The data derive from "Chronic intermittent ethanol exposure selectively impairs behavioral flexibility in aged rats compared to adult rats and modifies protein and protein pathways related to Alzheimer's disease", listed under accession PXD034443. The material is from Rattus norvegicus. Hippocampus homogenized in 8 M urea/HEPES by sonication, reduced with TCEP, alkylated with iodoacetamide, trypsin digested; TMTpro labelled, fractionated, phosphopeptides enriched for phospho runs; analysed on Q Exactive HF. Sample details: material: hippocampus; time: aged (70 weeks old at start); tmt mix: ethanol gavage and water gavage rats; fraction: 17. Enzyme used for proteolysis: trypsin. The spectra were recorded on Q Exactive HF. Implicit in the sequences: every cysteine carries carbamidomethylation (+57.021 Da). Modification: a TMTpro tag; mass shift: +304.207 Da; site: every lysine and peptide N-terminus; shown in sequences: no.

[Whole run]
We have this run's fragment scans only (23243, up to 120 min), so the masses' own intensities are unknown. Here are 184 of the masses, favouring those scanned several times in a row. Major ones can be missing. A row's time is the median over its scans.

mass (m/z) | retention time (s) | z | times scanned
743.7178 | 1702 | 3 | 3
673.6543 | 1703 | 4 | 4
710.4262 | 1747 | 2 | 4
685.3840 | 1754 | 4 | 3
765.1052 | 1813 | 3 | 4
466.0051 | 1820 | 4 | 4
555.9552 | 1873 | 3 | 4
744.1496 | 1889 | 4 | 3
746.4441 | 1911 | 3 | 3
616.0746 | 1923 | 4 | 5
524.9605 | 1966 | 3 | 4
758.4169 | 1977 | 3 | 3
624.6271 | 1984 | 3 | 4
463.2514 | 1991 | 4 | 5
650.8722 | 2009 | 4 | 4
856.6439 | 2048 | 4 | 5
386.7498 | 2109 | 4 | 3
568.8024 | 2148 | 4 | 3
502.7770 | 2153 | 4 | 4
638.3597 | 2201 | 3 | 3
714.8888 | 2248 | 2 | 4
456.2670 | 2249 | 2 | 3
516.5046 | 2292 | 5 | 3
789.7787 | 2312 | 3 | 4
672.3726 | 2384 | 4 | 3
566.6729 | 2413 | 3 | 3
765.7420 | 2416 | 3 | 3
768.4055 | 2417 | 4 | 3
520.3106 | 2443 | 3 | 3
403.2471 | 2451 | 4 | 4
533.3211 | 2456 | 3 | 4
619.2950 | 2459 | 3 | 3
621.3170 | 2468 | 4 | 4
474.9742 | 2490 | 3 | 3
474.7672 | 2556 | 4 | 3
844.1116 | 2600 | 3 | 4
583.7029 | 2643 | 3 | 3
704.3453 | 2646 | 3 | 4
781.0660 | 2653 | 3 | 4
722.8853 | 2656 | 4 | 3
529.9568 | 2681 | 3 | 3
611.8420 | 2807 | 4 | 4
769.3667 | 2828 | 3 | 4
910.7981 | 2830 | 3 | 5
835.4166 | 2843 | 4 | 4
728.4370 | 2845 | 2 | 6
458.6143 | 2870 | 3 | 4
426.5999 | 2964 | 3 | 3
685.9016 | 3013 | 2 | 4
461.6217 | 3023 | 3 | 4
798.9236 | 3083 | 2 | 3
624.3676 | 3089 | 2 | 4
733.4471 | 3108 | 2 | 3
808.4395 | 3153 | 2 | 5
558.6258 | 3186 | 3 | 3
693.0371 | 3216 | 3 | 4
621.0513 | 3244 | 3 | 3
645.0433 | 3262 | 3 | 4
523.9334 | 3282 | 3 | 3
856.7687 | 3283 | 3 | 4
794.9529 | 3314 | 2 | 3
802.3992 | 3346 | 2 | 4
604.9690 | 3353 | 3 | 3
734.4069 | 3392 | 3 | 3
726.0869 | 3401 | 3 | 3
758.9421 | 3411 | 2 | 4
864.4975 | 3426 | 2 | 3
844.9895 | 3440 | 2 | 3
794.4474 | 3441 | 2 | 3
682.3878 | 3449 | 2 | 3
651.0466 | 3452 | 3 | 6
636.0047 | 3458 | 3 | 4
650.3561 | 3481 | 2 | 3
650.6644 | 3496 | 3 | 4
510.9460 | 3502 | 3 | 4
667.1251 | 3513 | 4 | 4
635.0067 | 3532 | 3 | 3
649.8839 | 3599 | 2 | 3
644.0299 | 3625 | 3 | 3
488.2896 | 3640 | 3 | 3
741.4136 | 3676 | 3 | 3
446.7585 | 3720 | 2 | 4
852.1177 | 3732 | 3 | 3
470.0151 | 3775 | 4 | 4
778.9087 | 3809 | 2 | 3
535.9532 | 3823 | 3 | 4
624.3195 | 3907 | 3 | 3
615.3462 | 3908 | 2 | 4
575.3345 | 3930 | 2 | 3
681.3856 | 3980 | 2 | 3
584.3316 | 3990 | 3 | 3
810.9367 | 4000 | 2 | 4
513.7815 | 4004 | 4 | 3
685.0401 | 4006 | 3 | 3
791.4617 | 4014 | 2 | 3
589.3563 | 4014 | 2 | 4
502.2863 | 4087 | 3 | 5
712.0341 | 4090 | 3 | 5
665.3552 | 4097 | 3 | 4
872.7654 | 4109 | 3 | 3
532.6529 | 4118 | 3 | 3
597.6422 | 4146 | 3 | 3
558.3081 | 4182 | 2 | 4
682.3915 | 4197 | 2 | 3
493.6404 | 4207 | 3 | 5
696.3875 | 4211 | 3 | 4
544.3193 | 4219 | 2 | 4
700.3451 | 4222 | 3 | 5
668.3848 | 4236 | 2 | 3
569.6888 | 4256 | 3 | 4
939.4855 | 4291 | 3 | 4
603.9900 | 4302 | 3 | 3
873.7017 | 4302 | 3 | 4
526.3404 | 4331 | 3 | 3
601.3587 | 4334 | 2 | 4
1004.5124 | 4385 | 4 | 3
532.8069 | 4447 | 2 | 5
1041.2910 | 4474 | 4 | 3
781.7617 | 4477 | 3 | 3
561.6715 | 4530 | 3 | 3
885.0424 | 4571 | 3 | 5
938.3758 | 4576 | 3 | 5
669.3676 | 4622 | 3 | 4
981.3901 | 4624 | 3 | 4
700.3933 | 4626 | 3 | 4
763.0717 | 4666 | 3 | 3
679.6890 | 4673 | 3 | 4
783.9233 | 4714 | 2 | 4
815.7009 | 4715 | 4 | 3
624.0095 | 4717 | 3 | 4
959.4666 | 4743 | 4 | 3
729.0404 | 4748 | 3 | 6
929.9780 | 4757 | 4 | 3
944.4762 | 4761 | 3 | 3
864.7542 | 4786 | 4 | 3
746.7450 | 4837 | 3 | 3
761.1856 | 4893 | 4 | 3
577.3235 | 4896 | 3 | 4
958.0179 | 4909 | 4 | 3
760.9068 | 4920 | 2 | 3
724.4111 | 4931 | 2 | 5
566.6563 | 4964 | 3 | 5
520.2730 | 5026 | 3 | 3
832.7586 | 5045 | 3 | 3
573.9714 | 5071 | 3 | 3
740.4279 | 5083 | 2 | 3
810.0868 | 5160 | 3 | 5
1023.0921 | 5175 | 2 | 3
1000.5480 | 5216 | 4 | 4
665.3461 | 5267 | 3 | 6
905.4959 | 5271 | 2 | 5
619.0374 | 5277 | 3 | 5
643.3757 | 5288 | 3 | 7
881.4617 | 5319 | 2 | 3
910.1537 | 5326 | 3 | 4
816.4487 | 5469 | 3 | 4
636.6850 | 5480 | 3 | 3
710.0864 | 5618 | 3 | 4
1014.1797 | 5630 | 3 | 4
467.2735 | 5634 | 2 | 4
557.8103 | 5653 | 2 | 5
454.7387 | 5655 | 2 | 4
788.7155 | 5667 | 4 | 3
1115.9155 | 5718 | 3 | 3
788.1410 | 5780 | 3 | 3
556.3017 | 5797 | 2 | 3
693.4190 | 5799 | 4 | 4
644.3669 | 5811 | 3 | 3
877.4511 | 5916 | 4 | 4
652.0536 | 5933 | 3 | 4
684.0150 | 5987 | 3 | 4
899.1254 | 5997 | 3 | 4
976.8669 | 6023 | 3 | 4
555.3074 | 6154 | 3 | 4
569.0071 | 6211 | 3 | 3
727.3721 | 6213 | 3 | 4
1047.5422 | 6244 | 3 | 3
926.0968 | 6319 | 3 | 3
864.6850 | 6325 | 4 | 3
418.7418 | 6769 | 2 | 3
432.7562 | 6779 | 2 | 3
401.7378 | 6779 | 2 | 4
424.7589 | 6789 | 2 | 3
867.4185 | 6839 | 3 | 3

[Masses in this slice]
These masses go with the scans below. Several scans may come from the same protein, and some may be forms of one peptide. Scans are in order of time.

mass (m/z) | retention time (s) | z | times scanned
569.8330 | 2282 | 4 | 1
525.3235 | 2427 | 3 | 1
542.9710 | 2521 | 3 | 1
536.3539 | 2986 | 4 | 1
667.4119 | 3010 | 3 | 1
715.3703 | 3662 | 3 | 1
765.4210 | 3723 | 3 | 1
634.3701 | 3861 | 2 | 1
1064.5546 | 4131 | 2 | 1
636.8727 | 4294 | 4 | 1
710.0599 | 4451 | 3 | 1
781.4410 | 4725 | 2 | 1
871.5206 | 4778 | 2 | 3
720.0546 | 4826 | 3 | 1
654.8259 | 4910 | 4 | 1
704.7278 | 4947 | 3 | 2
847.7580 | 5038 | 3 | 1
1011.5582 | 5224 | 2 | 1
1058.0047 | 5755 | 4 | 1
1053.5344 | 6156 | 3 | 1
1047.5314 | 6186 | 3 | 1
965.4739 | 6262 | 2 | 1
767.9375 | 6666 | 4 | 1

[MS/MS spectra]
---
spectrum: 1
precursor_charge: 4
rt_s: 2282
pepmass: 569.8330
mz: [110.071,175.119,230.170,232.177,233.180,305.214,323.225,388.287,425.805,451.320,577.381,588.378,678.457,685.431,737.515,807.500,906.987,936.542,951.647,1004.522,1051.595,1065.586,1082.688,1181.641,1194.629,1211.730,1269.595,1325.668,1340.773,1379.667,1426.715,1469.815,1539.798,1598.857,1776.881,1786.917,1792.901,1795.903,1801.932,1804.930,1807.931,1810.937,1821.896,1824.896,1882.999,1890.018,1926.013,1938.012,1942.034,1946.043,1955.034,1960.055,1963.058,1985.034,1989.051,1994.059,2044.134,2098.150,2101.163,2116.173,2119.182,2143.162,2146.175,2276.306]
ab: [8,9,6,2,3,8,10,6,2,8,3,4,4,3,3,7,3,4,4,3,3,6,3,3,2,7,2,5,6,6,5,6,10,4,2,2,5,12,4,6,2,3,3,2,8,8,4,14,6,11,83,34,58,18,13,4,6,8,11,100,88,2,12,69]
Ranked matches: {"KLTMEEEEAKR": "90%"}
Fragment ions: 175.12 = y1 +R, 678.46 = y3 +AK, 807.50 = y4 +E, 936.54 = y5 +E, 1065.59 = y6 +E, 1194.63 = y7 +E, 1325.67 = y8 +M, 1426.72 = y9 +T, 1539.80 = y10 +L, 737.52 = b1 +K, 425.81 = b2²⁺ +L, 951.65 = b3 +T, 1082.69 = b4 +M, 1211.73 = b5 +E, 1340.77 = b6 +E, 1469.82 = b7 +E, 1598.86 = b8 +E, 1051.60 = b10²⁺ +AK, 2276.31 = p, 305.21 = intact tag

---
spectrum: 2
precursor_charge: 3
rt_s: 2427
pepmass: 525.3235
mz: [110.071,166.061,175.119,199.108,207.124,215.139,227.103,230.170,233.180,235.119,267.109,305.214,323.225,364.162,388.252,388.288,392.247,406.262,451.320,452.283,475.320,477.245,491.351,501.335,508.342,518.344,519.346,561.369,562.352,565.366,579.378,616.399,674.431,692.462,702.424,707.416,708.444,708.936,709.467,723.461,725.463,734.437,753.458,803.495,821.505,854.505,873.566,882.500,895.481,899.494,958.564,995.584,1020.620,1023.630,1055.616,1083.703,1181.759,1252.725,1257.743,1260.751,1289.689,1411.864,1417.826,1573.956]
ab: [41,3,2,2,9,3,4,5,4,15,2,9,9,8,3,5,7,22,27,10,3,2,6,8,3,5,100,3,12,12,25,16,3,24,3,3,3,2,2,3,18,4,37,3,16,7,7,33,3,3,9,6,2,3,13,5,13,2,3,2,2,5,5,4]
Ranked matches: {"TIPHEIQK": "99%"}
Fragment ions: 451.32 = y1 +K, 579.38 = y2 +Q, 692.46 = y3 +I, 821.51 = y4 +E, 958.56 = y5 +H, 1055.62 = y6 +P, 406.26 = b1 +T, 519.35 = b2 +I, 616.40 = b3 +P, 753.46 = b4 +H, 882.50 = b5 +E, 995.58 = b6 +I, 561.37 = y2-H2O, 562.35 = y2-NH3, 803.50 = y4-H2O, 501.34 = b2-H2O, 491.35 = a2, 725.46 = a4, 854.51 = a5, 1573.96 = p, 207.12 = internal PH-CO, 235.12 = internal PH, 267.11 = internal HE, 364.16 = internal PHE, 477.25 = internal IPHE, 110.07 = H immonium, 305.21 = intact tag

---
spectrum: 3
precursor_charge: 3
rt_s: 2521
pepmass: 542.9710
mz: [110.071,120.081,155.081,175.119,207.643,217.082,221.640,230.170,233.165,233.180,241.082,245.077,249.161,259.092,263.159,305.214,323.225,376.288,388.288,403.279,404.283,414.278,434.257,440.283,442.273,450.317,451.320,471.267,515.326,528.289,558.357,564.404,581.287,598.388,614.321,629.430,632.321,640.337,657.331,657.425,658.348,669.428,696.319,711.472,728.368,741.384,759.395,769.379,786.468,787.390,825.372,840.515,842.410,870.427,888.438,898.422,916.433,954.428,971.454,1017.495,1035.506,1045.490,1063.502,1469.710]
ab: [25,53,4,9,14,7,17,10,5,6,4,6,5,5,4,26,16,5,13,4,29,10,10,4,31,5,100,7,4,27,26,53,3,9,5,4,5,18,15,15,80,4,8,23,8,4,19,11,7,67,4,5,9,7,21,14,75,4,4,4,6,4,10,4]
Ranked matches: {"HTDEEFLK": "99%"}
Fragment ions: 451.32 = y1 +K, 564.40 = y2 +L, 711.47 = y3 +F, 840.52 = y4 +E, 442.27 = b1 +H, 221.64 = b1²⁺, 658.35 = b3 +TD, 787.39 = b4 +E, 916.43 = b5 +E, 1063.50 = b6 +F, 263.16 = b2-H2O²⁺, 640.34 = b3-H2O, 769.38 = b4-H2O, 898.42 = b5-H2O, 1045.49 = b6-H2O, 414.28 = a1, 515.33 = a2, 759.40 = a4, 888.44 = a5, 1035.51 = a6, 217.08 = internal TD, 241.08 = internal EE-H2O, 245.08 = internal DE, 259.09 = internal EE, 110.07 = H immonium, 120.08 = F immonium, 305.21 = intact tag

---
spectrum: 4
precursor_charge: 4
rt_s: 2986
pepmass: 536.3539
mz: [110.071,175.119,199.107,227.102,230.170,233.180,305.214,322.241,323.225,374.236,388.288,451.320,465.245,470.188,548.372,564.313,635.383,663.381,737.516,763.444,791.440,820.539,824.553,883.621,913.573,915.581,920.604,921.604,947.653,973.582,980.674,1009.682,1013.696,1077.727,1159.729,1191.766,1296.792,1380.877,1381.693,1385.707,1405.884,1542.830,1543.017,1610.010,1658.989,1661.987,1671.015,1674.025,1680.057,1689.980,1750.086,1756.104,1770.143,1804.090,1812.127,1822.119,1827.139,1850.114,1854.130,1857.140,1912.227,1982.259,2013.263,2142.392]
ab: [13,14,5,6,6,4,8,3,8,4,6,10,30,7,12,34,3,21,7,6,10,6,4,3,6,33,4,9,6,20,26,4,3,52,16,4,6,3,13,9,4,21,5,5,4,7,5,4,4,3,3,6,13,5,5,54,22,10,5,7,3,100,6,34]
Ranked matches: {"KKPIYINVVR": "90%"}
Fragment ions: 175.12 = y1 +R, 763.44 = y6, 973.58 = y8 +PI, 1405.88 = y9 +K, 737.52 = b1 +K, 1543.02 = b5, 1770.14 = b7 +IN, 2142.39 = p, 305.21 = intact tag

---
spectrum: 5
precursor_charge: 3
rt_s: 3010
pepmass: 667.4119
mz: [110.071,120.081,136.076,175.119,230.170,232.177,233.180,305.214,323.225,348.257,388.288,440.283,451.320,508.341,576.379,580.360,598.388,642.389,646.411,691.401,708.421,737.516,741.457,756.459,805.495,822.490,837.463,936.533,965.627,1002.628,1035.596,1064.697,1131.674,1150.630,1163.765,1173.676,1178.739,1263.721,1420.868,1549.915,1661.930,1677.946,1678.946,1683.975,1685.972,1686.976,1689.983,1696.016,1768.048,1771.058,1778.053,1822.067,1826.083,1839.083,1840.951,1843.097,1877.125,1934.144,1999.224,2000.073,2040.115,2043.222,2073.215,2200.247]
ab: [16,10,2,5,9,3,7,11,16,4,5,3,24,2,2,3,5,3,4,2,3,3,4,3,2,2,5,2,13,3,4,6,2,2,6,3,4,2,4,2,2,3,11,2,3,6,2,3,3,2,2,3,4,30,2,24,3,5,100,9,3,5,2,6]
Ranked matches: {"KLAQELEEK": "65%", "KQVVDLEEK": "20%", "anything else": "15%"}
Another sequence also explains some of the peaks.
Fragment ions (top candidate): 451.32 = y1 +K, 580.36 = y2 +E, 822.49 = y4 +LE, 1150.63 = y7 +AQE, 1263.72 = y8 +L, 737.52 = b1 +K, 1178.74 = b5, 646.41 = b6²⁺ +L, 1420.87 = b7 +E, 1549.92 = b8 +E, 691.40 = y3-H2O, 305.21 = intact tag

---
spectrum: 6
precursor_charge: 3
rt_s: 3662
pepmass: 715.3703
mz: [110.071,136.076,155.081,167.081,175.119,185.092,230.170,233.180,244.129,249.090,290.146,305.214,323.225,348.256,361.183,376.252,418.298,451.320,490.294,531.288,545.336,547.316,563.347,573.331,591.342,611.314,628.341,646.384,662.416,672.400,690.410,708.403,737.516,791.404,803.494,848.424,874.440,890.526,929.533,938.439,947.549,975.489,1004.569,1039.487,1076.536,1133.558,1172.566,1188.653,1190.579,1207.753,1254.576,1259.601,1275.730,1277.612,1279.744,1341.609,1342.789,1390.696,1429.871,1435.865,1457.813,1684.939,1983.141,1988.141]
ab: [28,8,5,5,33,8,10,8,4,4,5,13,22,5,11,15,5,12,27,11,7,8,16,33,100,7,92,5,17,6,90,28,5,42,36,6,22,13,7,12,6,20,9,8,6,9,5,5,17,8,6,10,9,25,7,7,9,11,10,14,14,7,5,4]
Ranked matches: {"ANTVLSGGTTM[Oxidation]YPGIADR": "99%"}
Fragment ions: 175.12 = y1 +R, 290.15 = y2 +D, 361.18 = y3 +A, 531.29 = y5 +GI, 628.34 = y6 +P, 791.40 = y7 +Y, 938.44 = y8 +M[Oxidation], 1039.49 = y9 +T, 1254.58 = y12 +GGT, 1341.61 = y13 +S, 376.25 = b1 +A, 490.29 = b2 +N, 591.34 = b3 +T, 690.41 = b4 +V, 803.49 = b5 +L, 890.53 = b6 +S, 947.55 = b7 +G, 1004.57 = b8 +G, 611.31 = y6-NH3, 874.44 = y8-CH4SO, 975.49 = y9-CH4SO, 1076.54 = y10-CH4SO, 1133.56 = y11-CH4SO, 1190.58 = y12-CH4SO, 1277.61 = y13-CH4SO, 1390.70 = y14-CH4SO, 573.33 = b3-H2O, 672.40 = b4-H2O, 929.53 = b7-H2O, 1188.65 = b10-H2O, 348.26 = a1, 563.35 = a3, 662.42 = a4, 155.08 = internal PG, 249.09 = internal TM[Oxidation], 136.08 = Y immonium, 305.21 = intact tag

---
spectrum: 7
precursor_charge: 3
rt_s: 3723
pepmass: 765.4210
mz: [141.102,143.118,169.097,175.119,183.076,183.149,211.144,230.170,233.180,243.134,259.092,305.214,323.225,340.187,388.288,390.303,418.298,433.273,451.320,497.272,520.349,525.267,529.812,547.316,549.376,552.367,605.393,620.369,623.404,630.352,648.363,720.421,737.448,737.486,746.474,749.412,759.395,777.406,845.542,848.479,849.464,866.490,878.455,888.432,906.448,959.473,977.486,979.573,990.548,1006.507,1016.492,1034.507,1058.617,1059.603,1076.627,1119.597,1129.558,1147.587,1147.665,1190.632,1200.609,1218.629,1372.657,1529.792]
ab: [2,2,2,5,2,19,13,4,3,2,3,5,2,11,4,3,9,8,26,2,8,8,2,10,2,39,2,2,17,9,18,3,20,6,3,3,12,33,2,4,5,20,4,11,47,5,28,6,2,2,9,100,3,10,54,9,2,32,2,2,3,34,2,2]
Ranked matches: {"QNTEEAGLAPLENATK": "99%"}
Fragment ions: 451.32 = y1 +K, 552.37 = y2 +T, 623.40 = y3 +A, 737.45 = y4 +N, 866.49 = y5 +E, 979.57 = y6 +L, 1076.63 = y7 +P, 1147.67 = y8 +A, 433.27 = b1 +Q, 547.32 = b2 +N, 648.36 = b3 +T, 777.41 = b4 +E, 906.45 = b5 +E, 977.49 = b6 +A, 1034.51 = b7 +G, 1147.59 = b8 +L, 1218.63 = b9 +A, 605.39 = y3-H2O, 720.42 = y4-NH3, 848.48 = y5-H2O, 849.46 = y5-NH3, 1058.62 = y7-H2O, 1059.60 = y7-NH3, 529.81 = y7-H2O²⁺, 630.35 = b3-H2O, 759.40 = b4-H2O, 888.43 = b5-H2O, 959.47 = b6-H2O, 1016.49 = b7-H2O, 1200.61 = b9-H2O, 620.37 = a3, 749.41 = a4, 878.46 = a5, 1006.51 = a7, 1119.60 = a8, 1190.63 = a9, 141.10 = internal AP-CO, 169.10 = internal AP, 183.15 = internal PL-CO, 211.14 = internal PL, 243.13 = internal LE, 259.09 = internal EE, 340.19 = internal PLE, 525.27 = internal PLENA, 305.21 = intact tag

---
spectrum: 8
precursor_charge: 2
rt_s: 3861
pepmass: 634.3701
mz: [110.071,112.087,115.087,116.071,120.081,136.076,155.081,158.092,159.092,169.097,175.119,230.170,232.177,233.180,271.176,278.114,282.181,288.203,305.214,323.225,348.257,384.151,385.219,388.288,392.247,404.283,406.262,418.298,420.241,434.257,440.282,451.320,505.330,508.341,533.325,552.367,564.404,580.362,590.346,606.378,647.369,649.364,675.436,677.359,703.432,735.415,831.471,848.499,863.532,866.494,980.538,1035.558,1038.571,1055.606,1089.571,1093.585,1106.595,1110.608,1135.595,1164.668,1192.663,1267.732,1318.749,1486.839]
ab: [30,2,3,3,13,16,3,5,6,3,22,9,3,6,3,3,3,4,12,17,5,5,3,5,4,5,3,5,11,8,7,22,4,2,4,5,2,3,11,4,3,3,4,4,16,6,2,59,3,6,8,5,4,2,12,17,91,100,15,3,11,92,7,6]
Ranked matches: {"DIGLYNLR": "99%"}
Fragment ions: 175.12 = y1 +R, 288.20 = y2 +L, 735.42 = y6, 848.50 = y7 +I, 420.24 = b1 +D, 533.33 = b2 +I, 590.35 = b3 +G, 703.43 = b4 +L, 866.49 = b5 +Y, 980.54 = b6 +N, 158.09 = y1-NH3, 271.18 = y2-NH3, 385.22 = y3-NH3, 831.47 = y7-NH3, 392.25 = a1, 505.33 = a2, 675.44 = a4, 1267.73 = p, 112.09 = R-NH3 immonium, 136.08 = Y immonium, 305.21 = intact tag

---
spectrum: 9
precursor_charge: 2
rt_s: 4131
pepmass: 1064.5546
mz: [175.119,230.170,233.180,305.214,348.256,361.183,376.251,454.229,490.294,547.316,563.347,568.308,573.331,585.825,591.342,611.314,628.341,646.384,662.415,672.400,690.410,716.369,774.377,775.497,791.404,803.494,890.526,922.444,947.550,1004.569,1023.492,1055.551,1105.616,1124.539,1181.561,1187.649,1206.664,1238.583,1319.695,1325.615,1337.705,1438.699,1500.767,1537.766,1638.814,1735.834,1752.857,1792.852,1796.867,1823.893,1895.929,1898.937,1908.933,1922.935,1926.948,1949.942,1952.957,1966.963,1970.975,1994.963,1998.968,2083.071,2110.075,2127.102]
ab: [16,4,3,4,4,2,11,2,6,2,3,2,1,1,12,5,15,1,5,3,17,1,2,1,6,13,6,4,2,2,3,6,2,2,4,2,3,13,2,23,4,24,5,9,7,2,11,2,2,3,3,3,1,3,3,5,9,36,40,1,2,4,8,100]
Relative to scan 6, this peptide measures about 15.99 Da lighter. Shared peaks include scan 6's b5, b6, b7, b8, y1, y3, y6 and y7. Shifted by that mass: that scan's y8 to 922.44, y9 to 1023.49, y12 to 1238.58, y13 to 1325.62.
Ranked matches: {"ANTVLSGGTTMYPGIADR": "99%"}
Fragment ions: 175.12 = y1 +R, 361.18 = y3 +AD, 628.34 = y6 +PGI, 791.40 = y7 +Y, 922.44 = y8 +M, 1023.49 = y9 +T, 1124.54 = y10 +T, 1181.56 = y11 +G, 1238.58 = y12 +G, 1325.62 = y13 +S, 1438.70 = y14 +L, 1537.77 = y15 +V, 1638.81 = y16 +T, 1752.86 = y17 +N, 376.25 = b1 +A, 490.29 = b2 +N, 591.34 = b3 +T, 690.41 = b4 +V, 803.49 = b5 +L, 890.53 = b6 +S, 947.55 = b7 +G, 1004.57 = b8 +G, 1105.62 = b9 +T, 1206.66 = b10 +T, 1337.71 = b11 +M, 1500.77 = b12 +Y, 611.31 = y6-NH3, 774.38 = y7-NH3, 1735.83 = y17-NH3, 573.33 = b3-H2O, 672.40 = b4-H2O, 1319.70 = b11-H2O, 348.26 = a1, 563.35 = a3, 662.42 = a4, 775.50 = a5, 1055.55 = p-H2O²⁺, 454.23 = internal PGIAD, 305.21 = intact tag

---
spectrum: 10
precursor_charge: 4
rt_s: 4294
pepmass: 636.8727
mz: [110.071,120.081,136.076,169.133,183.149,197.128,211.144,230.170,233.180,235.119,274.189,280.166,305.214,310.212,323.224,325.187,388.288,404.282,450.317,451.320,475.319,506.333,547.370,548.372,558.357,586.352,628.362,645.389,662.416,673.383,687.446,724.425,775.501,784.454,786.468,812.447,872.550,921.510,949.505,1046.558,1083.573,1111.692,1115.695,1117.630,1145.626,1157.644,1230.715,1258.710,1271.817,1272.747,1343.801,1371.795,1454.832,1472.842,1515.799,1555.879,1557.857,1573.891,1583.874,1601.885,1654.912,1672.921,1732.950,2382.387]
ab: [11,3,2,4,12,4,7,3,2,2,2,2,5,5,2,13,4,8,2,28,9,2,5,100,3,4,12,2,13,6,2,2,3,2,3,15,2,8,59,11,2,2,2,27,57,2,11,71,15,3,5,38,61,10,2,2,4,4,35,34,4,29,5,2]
Ranked matches: {"VAPE[Dehydrated]EHPVLLTEAPLNPK": "45%", "VAPEE[Dehydrated]HPVLLTEAPLNPK": "45%"}
Too few site-determining ions to place the modification firmly.
Fragment ions (top candidate): 451.32 = y1 +K, 548.37 = y2 +P, 662.42 = y3 +N, 775.50 = y4 +L, 872.55 = y5 +P, 404.28 = b1 +V, 475.32 = b2 +A, 812.45 = b5 +PE[Dehydrated]E, 949.51 = b6 +H, 1046.56 = b7 +P, 1145.63 = b8 +V, 1258.71 = b9 +L, 1371.80 = b10 +L, 1472.84 = b11 +T, 1601.89 = b12 +E, 1672.92 = b13 +A, 645.39 = y3-NH3, 1454.83 = b11-H2O, 1583.87 = b12-H2O, 1654.91 = b13-H2O, 784.45 = a5, 921.51 = a6, 1117.63 = a8, 1230.72 = a9, 1343.80 = a10, 1573.89 = a12, 169.13 = internal PV-CO, 183.15 = internal PL-CO, 197.13 = internal PV, 211.14 = internal PL, 235.12 = internal HP, 310.21 = internal PVL, 325.19 = internal PLN, 110.07 = H immonium, 305.21 = intact tag

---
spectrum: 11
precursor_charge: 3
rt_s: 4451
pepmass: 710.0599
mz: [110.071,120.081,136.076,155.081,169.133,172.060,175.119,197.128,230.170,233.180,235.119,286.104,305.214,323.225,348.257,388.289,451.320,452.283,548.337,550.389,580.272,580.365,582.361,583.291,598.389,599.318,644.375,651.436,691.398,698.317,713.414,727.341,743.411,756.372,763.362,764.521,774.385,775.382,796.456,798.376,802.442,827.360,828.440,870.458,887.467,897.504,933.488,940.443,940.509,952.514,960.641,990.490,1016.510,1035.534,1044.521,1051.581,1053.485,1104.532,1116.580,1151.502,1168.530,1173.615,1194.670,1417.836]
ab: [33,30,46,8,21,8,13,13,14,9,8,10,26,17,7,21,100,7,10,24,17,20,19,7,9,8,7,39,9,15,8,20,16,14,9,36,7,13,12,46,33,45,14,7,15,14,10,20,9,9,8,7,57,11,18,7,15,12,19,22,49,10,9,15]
Ranked matches: {"MM[Oxidation]DEINNPVLTVK": "60%", "M[Oxidation]MDEINNPVLTVK": "35%"}
Too few site-determining ions to place the modification firmly.
Fragment ions (top candidate): 451.32 = y1 +K, 550.39 = y2 +V, 651.44 = y3 +T, 764.52 = y4 +L, 960.64 = y6 +PV, 583.29 = b2 +MM[Oxidation], 698.32 = b3 +D, 827.36 = b4 +E, 940.44 = b5 +I, 1168.53 = b7 +NN, 763.36 = b4-CH4SO, 990.49 = b6-CH4SO, 1104.53 = b7-CH4SO, 1151.50 = b7-NH3, 305.21 = intact tag

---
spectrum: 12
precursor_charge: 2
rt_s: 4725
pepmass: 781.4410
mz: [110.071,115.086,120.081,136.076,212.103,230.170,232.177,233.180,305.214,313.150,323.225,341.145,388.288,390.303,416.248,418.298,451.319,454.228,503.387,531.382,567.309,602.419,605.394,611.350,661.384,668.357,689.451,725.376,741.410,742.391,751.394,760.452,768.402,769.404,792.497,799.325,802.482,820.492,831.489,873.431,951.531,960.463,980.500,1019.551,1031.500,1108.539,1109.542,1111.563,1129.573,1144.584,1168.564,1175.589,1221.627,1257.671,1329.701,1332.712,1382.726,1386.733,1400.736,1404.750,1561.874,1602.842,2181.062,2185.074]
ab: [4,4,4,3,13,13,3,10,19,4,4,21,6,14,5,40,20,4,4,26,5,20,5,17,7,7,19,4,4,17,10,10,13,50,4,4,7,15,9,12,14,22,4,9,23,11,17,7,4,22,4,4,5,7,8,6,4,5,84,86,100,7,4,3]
Ranked matches: {"LLASMMCK": "99%"}
Fragment ions: 451.32 = y1 +K, 611.35 = y2 +C, 742.39 = y3 +M, 873.43 = y4 +M, 960.46 = y5 +S, 1031.50 = y6 +A, 1144.58 = y7 +L, 418.30 = b1 +L, 531.38 = b2 +L, 602.42 = b3 +A, 689.45 = b4 +S, 820.49 = b5 +M, 951.53 = b6 +M, 1111.56 = b7 +C, 802.48 = b5-H2O, 390.30 = a1, 503.39 = a2, 792.50 = a5, 1561.87 = p, 305.21 = intact tag

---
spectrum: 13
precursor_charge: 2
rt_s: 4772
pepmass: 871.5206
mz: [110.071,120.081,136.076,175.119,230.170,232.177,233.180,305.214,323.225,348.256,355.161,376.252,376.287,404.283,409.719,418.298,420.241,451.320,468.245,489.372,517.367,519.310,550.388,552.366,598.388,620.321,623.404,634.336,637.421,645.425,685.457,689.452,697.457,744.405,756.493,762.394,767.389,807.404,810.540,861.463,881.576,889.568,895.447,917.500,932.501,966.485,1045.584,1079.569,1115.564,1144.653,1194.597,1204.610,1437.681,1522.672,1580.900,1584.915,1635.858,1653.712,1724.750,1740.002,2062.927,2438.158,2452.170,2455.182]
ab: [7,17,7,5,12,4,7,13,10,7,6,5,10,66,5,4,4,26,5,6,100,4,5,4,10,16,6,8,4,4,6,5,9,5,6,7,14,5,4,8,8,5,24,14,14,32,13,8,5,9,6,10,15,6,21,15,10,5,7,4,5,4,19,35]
Ranked matches: {"VDDQVAIVFK": "99%"}
Fragment ions: 451.32 = y1 +K, 598.39 = y2 +F, 697.46 = y3 +V, 810.54 = y4 +I, 881.58 = y5 +A, 404.28 = b1 +V, 519.31 = b2 +D, 634.34 = b3 +D, 762.39 = b4 +Q, 861.46 = b5 +V, 932.50 = b6 +A, 1045.58 = b7 +I, 1144.65 = b8 +V, 376.29 = a1, 120.08 = F immonium, 305.21 = intact tag

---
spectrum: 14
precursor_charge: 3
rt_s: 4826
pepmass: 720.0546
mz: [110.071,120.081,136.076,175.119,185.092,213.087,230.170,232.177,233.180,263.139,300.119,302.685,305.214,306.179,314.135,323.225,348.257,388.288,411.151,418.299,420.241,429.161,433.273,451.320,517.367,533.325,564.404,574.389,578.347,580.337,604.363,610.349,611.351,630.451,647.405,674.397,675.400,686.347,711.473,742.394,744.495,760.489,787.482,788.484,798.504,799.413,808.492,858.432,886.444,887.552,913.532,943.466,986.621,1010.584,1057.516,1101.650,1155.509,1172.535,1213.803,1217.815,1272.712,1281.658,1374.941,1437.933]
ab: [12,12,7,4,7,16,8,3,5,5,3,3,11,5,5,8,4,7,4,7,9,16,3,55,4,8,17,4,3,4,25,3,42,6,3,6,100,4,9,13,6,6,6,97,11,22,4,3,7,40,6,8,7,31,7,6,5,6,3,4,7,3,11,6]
Ranked matches: {"DIAALVVDNGSGMCK": "99%"}
Fragment ions: 451.32 = y1 +K, 611.35 = y2 +C, 306.18 = y2²⁺, 742.39 = y3 +M, 799.41 = y4 +G, 886.44 = y5 +S, 943.47 = y6 +G, 1057.52 = y7 +N, 1172.54 = y8 +D, 420.24 = b1 +D, 533.33 = b2 +I, 604.36 = b3 +A, 675.40 = b4 +A, 788.48 = b5 +L, 887.55 = b6 +V, 986.62 = b7 +V, 1101.65 = b8 +D, 1272.71 = b10 +NG, 1155.51 = y8-NH3, 647.41 = a4, 760.49 = a5, 305.21 = intact tag

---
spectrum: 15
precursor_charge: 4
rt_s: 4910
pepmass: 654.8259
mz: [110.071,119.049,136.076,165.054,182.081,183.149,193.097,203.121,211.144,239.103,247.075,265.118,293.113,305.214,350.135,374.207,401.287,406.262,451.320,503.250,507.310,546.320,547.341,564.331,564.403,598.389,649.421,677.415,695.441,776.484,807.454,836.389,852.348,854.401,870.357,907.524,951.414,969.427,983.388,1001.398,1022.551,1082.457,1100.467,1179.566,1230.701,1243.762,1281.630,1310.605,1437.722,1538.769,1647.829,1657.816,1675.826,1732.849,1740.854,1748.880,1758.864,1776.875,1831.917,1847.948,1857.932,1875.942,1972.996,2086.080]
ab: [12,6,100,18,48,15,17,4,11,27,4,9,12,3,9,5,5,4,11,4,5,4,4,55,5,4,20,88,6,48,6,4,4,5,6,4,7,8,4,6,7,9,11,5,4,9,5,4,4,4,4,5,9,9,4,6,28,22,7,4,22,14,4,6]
Ranked matches: {"TTGIVMDSGDGVTHTVPIYEGY": "99%"}
Fragment ions: 182.08 = y1 +Y, 239.10 = y2 +G, 1179.57 = y10, 406.26 = b1 +T, 507.31 = b2 +T, 564.33 = b3 +G, 677.42 = b4 +I, 776.48 = b5 +V, 907.52 = b6 +M, 1022.55 = b7 +D, 1281.63 = b10 +SGD, 1437.72 = b12 +GV, 1538.77 = b13 +T, 1675.83 = b14 +H, 1776.88 = b15 +T, 1875.94 = b16 +V, 1973.00 = b17 +P, 2086.08 = b18 +I, 350.14 = y3-H2O, 546.32 = b3-H2O, 1657.82 = b14-H2O, 1758.86 = b15-H2O, 1857.93 = b16-H2O, 649.42 = a4, 1647.83 = a14, 1748.88 = a15, 1847.95 = a16, 183.15 = internal PI-CO, 211.14 = internal PI, 247.08 = internal MD, 265.12 = internal YE-CO, 293.11 = internal YE, 374.21 = internal PIY, 503.25 = internal PIYE, 110.07 = H immonium, 136.08 = Y immonium, 305.21 = intact tag

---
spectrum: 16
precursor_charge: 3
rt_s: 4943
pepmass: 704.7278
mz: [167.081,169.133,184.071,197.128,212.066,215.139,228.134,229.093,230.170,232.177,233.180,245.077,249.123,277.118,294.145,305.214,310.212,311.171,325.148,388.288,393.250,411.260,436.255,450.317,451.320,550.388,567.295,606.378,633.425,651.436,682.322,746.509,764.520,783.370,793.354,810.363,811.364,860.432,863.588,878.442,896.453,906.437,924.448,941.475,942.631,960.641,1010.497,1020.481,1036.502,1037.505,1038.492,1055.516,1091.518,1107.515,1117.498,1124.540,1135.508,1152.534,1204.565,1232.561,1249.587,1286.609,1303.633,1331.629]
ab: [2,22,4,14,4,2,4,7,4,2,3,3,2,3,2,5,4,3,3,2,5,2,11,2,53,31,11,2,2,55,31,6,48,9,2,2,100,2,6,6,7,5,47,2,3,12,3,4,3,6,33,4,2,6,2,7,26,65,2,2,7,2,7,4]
Ranked matches: {"MMDEINNPVLTVK": "99%"}
Fragment ions: 451.32 = y1 +K, 550.39 = y2 +V, 651.44 = y3 +T, 764.52 = y4 +L, 863.59 = y5 +V, 960.64 = y6 +P, 436.26 = b1 +M, 567.30 = b2 +M, 682.32 = b3 +D, 811.36 = b4 +E, 924.45 = b5 +I, 1038.49 = b6 +N, 1152.53 = b7 +N, 1249.59 = b8 +P, 633.43 = y3-H2O, 746.51 = y4-H2O, 942.63 = y6-H2O, 793.35 = b4-H2O, 906.44 = b5-H2O, 1020.48 = b6-H2O, 1135.51 = b7-NH3, 1232.56 = b8-NH3, 1331.63 = b9-NH3, 783.37 = a4, 896.45 = a5, 1010.50 = a6, 1124.54 = a7, 169.13 = internal PV-CO, 197.13 = internal PV, 215.14 = internal LT, 228.13 = internal IN, 229.09 = internal NN, 245.08 = internal DE, 310.21 = internal PVL, 311.17 = internal NPV, 411.26 = internal PVLT, 305.21 = intact tag

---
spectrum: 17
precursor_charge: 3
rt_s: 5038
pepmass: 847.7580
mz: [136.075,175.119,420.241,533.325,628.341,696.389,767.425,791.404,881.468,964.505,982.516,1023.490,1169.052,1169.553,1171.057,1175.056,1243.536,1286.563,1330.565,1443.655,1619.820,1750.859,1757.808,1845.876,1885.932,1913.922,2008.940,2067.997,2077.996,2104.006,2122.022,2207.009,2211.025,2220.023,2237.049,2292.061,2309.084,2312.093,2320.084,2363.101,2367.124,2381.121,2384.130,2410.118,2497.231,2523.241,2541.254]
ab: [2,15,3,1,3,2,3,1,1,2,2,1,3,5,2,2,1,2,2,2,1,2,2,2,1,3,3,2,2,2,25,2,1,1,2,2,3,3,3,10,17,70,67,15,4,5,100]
Ranked matches: no confident match

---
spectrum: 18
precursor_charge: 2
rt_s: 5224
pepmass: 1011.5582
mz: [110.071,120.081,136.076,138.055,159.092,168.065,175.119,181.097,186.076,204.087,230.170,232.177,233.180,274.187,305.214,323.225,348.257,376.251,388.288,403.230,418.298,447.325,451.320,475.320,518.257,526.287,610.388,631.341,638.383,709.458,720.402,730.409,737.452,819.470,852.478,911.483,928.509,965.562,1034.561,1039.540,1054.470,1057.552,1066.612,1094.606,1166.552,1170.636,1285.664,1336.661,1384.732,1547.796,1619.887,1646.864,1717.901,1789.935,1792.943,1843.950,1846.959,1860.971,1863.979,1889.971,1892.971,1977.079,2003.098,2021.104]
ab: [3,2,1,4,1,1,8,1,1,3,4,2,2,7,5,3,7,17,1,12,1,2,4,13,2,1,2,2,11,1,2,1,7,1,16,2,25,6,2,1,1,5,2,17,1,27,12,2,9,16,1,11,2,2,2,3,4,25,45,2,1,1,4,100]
Ranked matches: {"AVQRGSADNVTVM[Oxidation]VVR": "90%"}
Fragment ions: 175.12 = y1 +R, 274.19 = y2 +V, 720.40 = y6, 819.47 = y7 +V, 1547.80 = y14, 1646.86 = y15 +V, 376.25 = b1 +A, 475.32 = b2 +V, 348.26 = a1, 447.33 = a2, 305.21 = intact tag

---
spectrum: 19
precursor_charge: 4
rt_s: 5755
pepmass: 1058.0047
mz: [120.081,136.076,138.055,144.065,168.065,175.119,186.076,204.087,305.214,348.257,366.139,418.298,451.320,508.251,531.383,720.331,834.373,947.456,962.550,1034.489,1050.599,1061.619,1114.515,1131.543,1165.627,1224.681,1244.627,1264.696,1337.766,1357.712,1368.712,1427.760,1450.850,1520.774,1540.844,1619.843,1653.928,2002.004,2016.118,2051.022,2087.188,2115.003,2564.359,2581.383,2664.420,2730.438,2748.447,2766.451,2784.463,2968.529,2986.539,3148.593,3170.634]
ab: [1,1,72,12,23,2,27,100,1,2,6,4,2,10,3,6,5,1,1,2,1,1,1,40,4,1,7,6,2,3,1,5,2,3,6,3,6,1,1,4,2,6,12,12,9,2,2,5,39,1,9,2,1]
Ranked matches: {"LLNTTDVYLLPSLNPDGFER carrying about 1648 Da of N-glycan of unsettled composition": "90%"}
Fragment ions: 175.12 = y1 +R, 508.25 = y4 +GFE, 720.33 = y6 +PD, 834.37 = y7 +N, 947.46 = y8 +L, 1034.49 = y9 +S, 1131.54 = y10 +P, 1244.63 = y11 +L, 1357.71 = y12 +L, 1520.77 = y13 +Y, 1619.84 = y14 +V, 2051.02 = y18, 418.30 = b1 +L, 531.38 = b2 +L, 962.55 = b6, 1061.62 = b7 +V, 1224.68 = b8 +Y, 1337.77 = b9 +L, 1450.85 = b10 +L, 1114.52 = y10-NH3, 138.06 = HexNAc fragment oxonium, 144.07 = HexNAc fragment oxonium, 168.07 = HexNAc-2H2O oxonium, 186.08 = HexNAc-H2O oxonium, 204.09 = HexNAc oxonium, 366.14 = HexHexNAc oxonium, 2581.38 = Y0, 2784.46 = Y1, 2115.00 = p²⁺, 120.08 = F immonium, 136.08 = Y immonium, 305.21 = intact tag

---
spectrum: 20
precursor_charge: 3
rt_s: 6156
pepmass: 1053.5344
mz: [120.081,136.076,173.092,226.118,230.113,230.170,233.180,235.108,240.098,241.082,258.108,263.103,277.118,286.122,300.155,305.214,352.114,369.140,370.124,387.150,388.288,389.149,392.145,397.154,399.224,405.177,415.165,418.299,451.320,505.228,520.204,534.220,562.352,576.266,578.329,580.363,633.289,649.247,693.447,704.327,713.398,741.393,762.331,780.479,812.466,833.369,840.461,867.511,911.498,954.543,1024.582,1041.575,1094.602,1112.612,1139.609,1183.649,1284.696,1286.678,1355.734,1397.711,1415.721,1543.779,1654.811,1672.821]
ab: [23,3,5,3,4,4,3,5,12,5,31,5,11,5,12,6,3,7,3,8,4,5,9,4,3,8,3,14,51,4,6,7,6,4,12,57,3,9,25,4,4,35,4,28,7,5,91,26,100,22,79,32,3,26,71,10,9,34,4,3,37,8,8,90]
Ranked matches: {"LCYVALDFEQEMATAASSSSLEK": "99%"}
Fragment ions: 451.32 = y1 +K, 580.36 = y2 +E, 693.45 = y3 +L, 780.48 = y4 +S, 867.51 = y5 +S, 954.54 = y6 +S, 1041.58 = y7 +S, 1112.61 = y8 +A, 1183.65 = y9 +A, 1284.70 = y10 +T, 1355.73 = y11 +A, 418.30 = b1 +L, 578.33 = b2 +C, 741.39 = b3 +Y, 840.46 = b4 +V, 911.50 = b5 +A, 1024.58 = b6 +L, 1139.61 = b7 +D, 1286.68 = b8 +F, 1415.72 = b9 +E, 1543.78 = b10 +Q, 1672.82 = b11 +E, 562.35 = y2-H2O, 1094.60 = y8-H2O, 1397.71 = b9-H2O, 1654.81 = b11-H2O, 713.40 = a3, 812.47 = a4, 173.09 = internal AT, 230.11 = internal AAS, 235.11 = internal DF-CO, 240.10 = internal EQ-H2O, 258.11 = internal EQ, 263.10 = internal DF, 277.12 = internal FE, 300.16 = internal ALD, 369.14 = internal EQE-H2O, 387.15 = internal EQE, 389.15 = internal QEM, 392.15 = internal DFE, 399.22 = internal VALD, 405.18 = internal FEQ, 505.23 = internal LDFE, 520.20 = internal DFEQ, 534.22 = internal FEQE, 120.08 = F immonium, 136.08 = Y immonium, 305.21 = intact tag

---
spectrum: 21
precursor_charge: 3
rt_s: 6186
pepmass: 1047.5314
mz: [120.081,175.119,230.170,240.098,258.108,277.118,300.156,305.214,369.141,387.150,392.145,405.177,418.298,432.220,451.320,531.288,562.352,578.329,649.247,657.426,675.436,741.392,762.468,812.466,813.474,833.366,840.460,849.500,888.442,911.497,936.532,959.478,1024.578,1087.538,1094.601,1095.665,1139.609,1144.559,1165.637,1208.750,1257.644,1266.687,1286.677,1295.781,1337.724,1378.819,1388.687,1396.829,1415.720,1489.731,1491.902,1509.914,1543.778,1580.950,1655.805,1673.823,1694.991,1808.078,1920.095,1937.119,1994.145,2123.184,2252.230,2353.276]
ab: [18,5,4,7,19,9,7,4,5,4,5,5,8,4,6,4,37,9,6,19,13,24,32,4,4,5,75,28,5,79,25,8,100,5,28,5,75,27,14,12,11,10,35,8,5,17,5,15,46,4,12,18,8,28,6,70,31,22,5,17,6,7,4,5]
Against scan 20, this peptide measures about 18.01 Da lighter. Recurring here: that scan's b4, b5, b6, b7, b8, b9, b10 and y1. Moved by the same mass: scan 20's y2 to 562.35, y3 to 675.44, y4 to 762.47, y5 to 849.50, y6 to 936.53.
Ranked matches: {"LCYVALDFEQEMATAASSSSLE[Dehydrated]K": "90%"}
Fragment ions: 451.32 = y1 +K, 562.35 = y2 +E[Dehydrated], 675.44 = y3 +L, 762.47 = y4 +S, 849.50 = y5 +S, 936.53 = y6 +S, 1094.60 = y8 +AS, 1165.64 = y9 +A, 1266.69 = y10 +T, 1337.72 = y11 +A, 418.30 = b1 +L, 578.33 = b2 +C, 741.39 = b3 +Y, 840.46 = b4 +V, 911.50 = b5 +A, 1024.58 = b6 +L, 1139.61 = b7 +D, 1286.68 = b8 +F, 1415.72 = b9 +E, 1543.78 = b10 +Q, 657.43 = y3-H2O, 1655.81 = b11-NH3, 812.47 = a4, 240.10 = internal EQ-H2O, 258.11 = internal EQ, 277.12 = internal FE, 300.16 = internal ALD, 369.14 = internal EQE-H2O, 387.15 = internal EQE, 392.15 = internal DFE, 405.18 = internal FEQ, 120.08 = F immonium, 305.21 = intact tag, 813.47 = a4 13C

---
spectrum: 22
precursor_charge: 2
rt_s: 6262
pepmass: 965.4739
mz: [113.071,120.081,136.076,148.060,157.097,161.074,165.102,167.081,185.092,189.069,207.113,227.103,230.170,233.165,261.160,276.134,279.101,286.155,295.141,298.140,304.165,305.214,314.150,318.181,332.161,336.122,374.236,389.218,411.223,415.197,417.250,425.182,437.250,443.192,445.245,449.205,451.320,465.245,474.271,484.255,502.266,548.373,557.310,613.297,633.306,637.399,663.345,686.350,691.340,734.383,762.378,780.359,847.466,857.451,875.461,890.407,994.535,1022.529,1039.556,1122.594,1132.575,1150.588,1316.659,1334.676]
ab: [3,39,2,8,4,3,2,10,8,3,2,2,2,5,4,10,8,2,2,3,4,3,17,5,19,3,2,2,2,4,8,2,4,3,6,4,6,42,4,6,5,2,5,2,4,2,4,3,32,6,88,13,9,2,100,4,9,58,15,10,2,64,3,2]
Ranked matches: {"CPEALFQPSFLGME": "99%"}
Fragment ions: 148.06 = y1 +E, 279.10 = y2 +M, 336.12 = y3 +G, 449.21 = y4 +L, 780.36 = y7 +PSF, 465.25 = b1 +C, 691.34 = b3 +PE, 762.38 = b4 +A, 875.46 = b5 +L, 1022.53 = b6 +F, 1150.59 = b7 +Q, 1334.68 = b9 +PS, 890.41 = y8-H2O, 857.45 = b5-H2O, 1132.58 = b7-H2O, 1316.66 = b9-H2O, 437.25 = a1, 663.35 = a3, 734.38 = a4, 847.47 = a5, 994.54 = a6, 1122.59 = a7, 157.10 = internal PS-CO, 161.07 = internal GM-CO, 167.08 = internal PS-H2O, 185.09 = internal PS, 189.07 = internal GM, 227.10 = internal PE, 233.17 = internal LF-CO, 261.16 = internal LF, 276.13 = internal FQ, 298.14 = internal PEA, 314.15 = internal PSF-H2O, 318.18 = internal FLG, 332.16 = internal PSF, 389.22 = internal LFQ, 411.22 = internal PEAL, 445.25 = internal PSFL, 502.27 = internal PSFLG, 633.31 = internal PSFLGM, 686.35 = internal PEALFQ, 120.08 = F immonium, 305.21 = intact tag

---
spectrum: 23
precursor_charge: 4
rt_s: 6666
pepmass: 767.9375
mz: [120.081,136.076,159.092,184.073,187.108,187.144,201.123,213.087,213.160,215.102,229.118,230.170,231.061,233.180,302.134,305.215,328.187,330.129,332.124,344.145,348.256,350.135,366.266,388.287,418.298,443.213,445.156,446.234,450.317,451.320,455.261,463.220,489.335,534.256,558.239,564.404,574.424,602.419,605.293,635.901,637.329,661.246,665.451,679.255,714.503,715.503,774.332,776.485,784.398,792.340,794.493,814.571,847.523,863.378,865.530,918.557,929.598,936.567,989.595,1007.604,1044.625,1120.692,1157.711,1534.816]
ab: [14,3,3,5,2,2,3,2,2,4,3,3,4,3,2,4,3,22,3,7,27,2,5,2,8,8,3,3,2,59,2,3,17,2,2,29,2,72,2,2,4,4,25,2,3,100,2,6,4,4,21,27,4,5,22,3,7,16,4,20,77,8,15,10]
Ranked matches: {"IAIIVDDIIDDVDSFLAAAETLK": "95%", "IAIIVDDIIDDVESFVAAAETLK": "5%"}
Another sequence also explains some of the peaks.
Fragment ions (top candidate): 451.32 = y1 +K, 564.40 = y2 +L, 665.45 = y3 +T, 794.49 = y4 +E, 865.53 = y5 +A, 936.57 = y6 +A, 1007.60 = y7 +A, 1120.69 = y8 +L, 418.30 = b1 +I, 489.34 = b2 +A, 602.42 = b3 +I, 715.50 = b4 +I, 814.57 = b5 +V, 929.60 = b6 +D, 1044.63 = b7 +D, 1157.71 = b8 +I, 776.49 = y4-H2O, 847.52 = y5-H2O, 918.56 = y6-H2O, 989.60 = y7-H2O, 574.42 = a3, 187.11 = internal VD-CO, 201.12 = internal DI-CO, 213.16 = internal IV, 215.10 = internal VD, 229.12 = internal DI, 231.06 = internal DD, 302.13 = internal VDS, 328.19 = internal IVD, 330.13 = internal VDD, 332.12 = internal DSF-H2O, 344.15 = internal DDI, 350.14 = internal DSF, 443.21 = internal IVDD, 445.16 = internal DDVD, 463.22 = internal DSFL, 120.08 = F immonium, 305.22 = intact tag

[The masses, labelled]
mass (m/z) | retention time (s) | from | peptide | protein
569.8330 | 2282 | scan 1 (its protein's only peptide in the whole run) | KLTMEEEEAKR | Slc8a3 (rests on one peptide)
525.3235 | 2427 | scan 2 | TIPHEIQK | Prpsap2
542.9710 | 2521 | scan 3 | HTDEEFLK | Ilkap
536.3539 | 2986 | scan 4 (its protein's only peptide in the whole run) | KKPIYINVVR | Hs2st1 (rests on one peptide)
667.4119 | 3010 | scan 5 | KLAQELEEK (uncertain) | -
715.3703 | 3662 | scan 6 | ANTVLSGGTTM[Oxidation]YPGIADR | Actb (or a close relative)
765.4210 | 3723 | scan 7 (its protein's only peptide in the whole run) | QNTEEAGLAPLENATK | Cdc16 (rests on one peptide)
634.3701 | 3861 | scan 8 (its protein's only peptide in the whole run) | DIGLYNLR | Igf1r (rests on one peptide)
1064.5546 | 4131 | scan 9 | ANTVLSGGTTMYPGIADR | Actb (or a close relative)
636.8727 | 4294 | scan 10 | VAPE[Dehydrated]EHPVLLTEAPLNPK (site uncertain) | Actb (or a close relative)
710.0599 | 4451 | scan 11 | MM[Oxidation]DEINNPVLTVK (site uncertain) | Mt-co2
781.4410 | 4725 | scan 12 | LLASMMCK | Prpsap2
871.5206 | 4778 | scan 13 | VDDQVAIVFK | Ptpa
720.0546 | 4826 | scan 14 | DIAALVVDNGSGMCK | Actb
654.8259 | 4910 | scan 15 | TTGIVMDSGDGVTHTVPIYEGY | Actb (or a close relative)
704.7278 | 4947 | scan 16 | MMDEINNPVLTVK | Mt-co2
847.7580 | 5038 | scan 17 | not assigned | -
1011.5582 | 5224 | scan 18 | AVQRGSADNVTVM[Oxidation]VVR | Ilkap
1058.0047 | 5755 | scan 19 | LLNTTDVYLLPSLNPDGFER carrying about 1648 Da of N-glycan of unsettled composition | Cpd
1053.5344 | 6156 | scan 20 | LCYVALDFEQEMATAASSSSLEK | Actb (or a close relative)
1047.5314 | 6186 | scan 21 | LCYVALDFEQEMATAASSSSLE[Dehydrated]K | Actb (or a close relative)
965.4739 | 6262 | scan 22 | CPEALFQPSFLGME | Actb (or a close relative)
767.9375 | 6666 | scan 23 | IAIIVDDIIDDVDSFLAAAETLK | Prpsap2

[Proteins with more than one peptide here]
- Scans 2, 12 and 23: 3 peptides of Phosphoribosyl pyrophosphate synthase-associated protein 2 (Prpsap2, O08618). These scans cover residues 129-136, 264-286 and 323-330 of its 369 residues.
- Scans 3 and 18: 2 peptides of Integrin-linked kinase-associated serine/threonine phosphatase 2C (Ilkap, Q9Z1Z6). These scans cover residues 197-204 and 374-389 of its 392 residues.
- Scans 6, 9, 10, 14, 15, 20, 21 and 22: 6 peptides of Actin, cytoplasmic 1 (Actb, P60711). These scans cover residues 4-18, 96-113, 148-169, 216-238, 257-270 and 295-312 of its 375 residues. 5 of the peptides could also come from a close relative.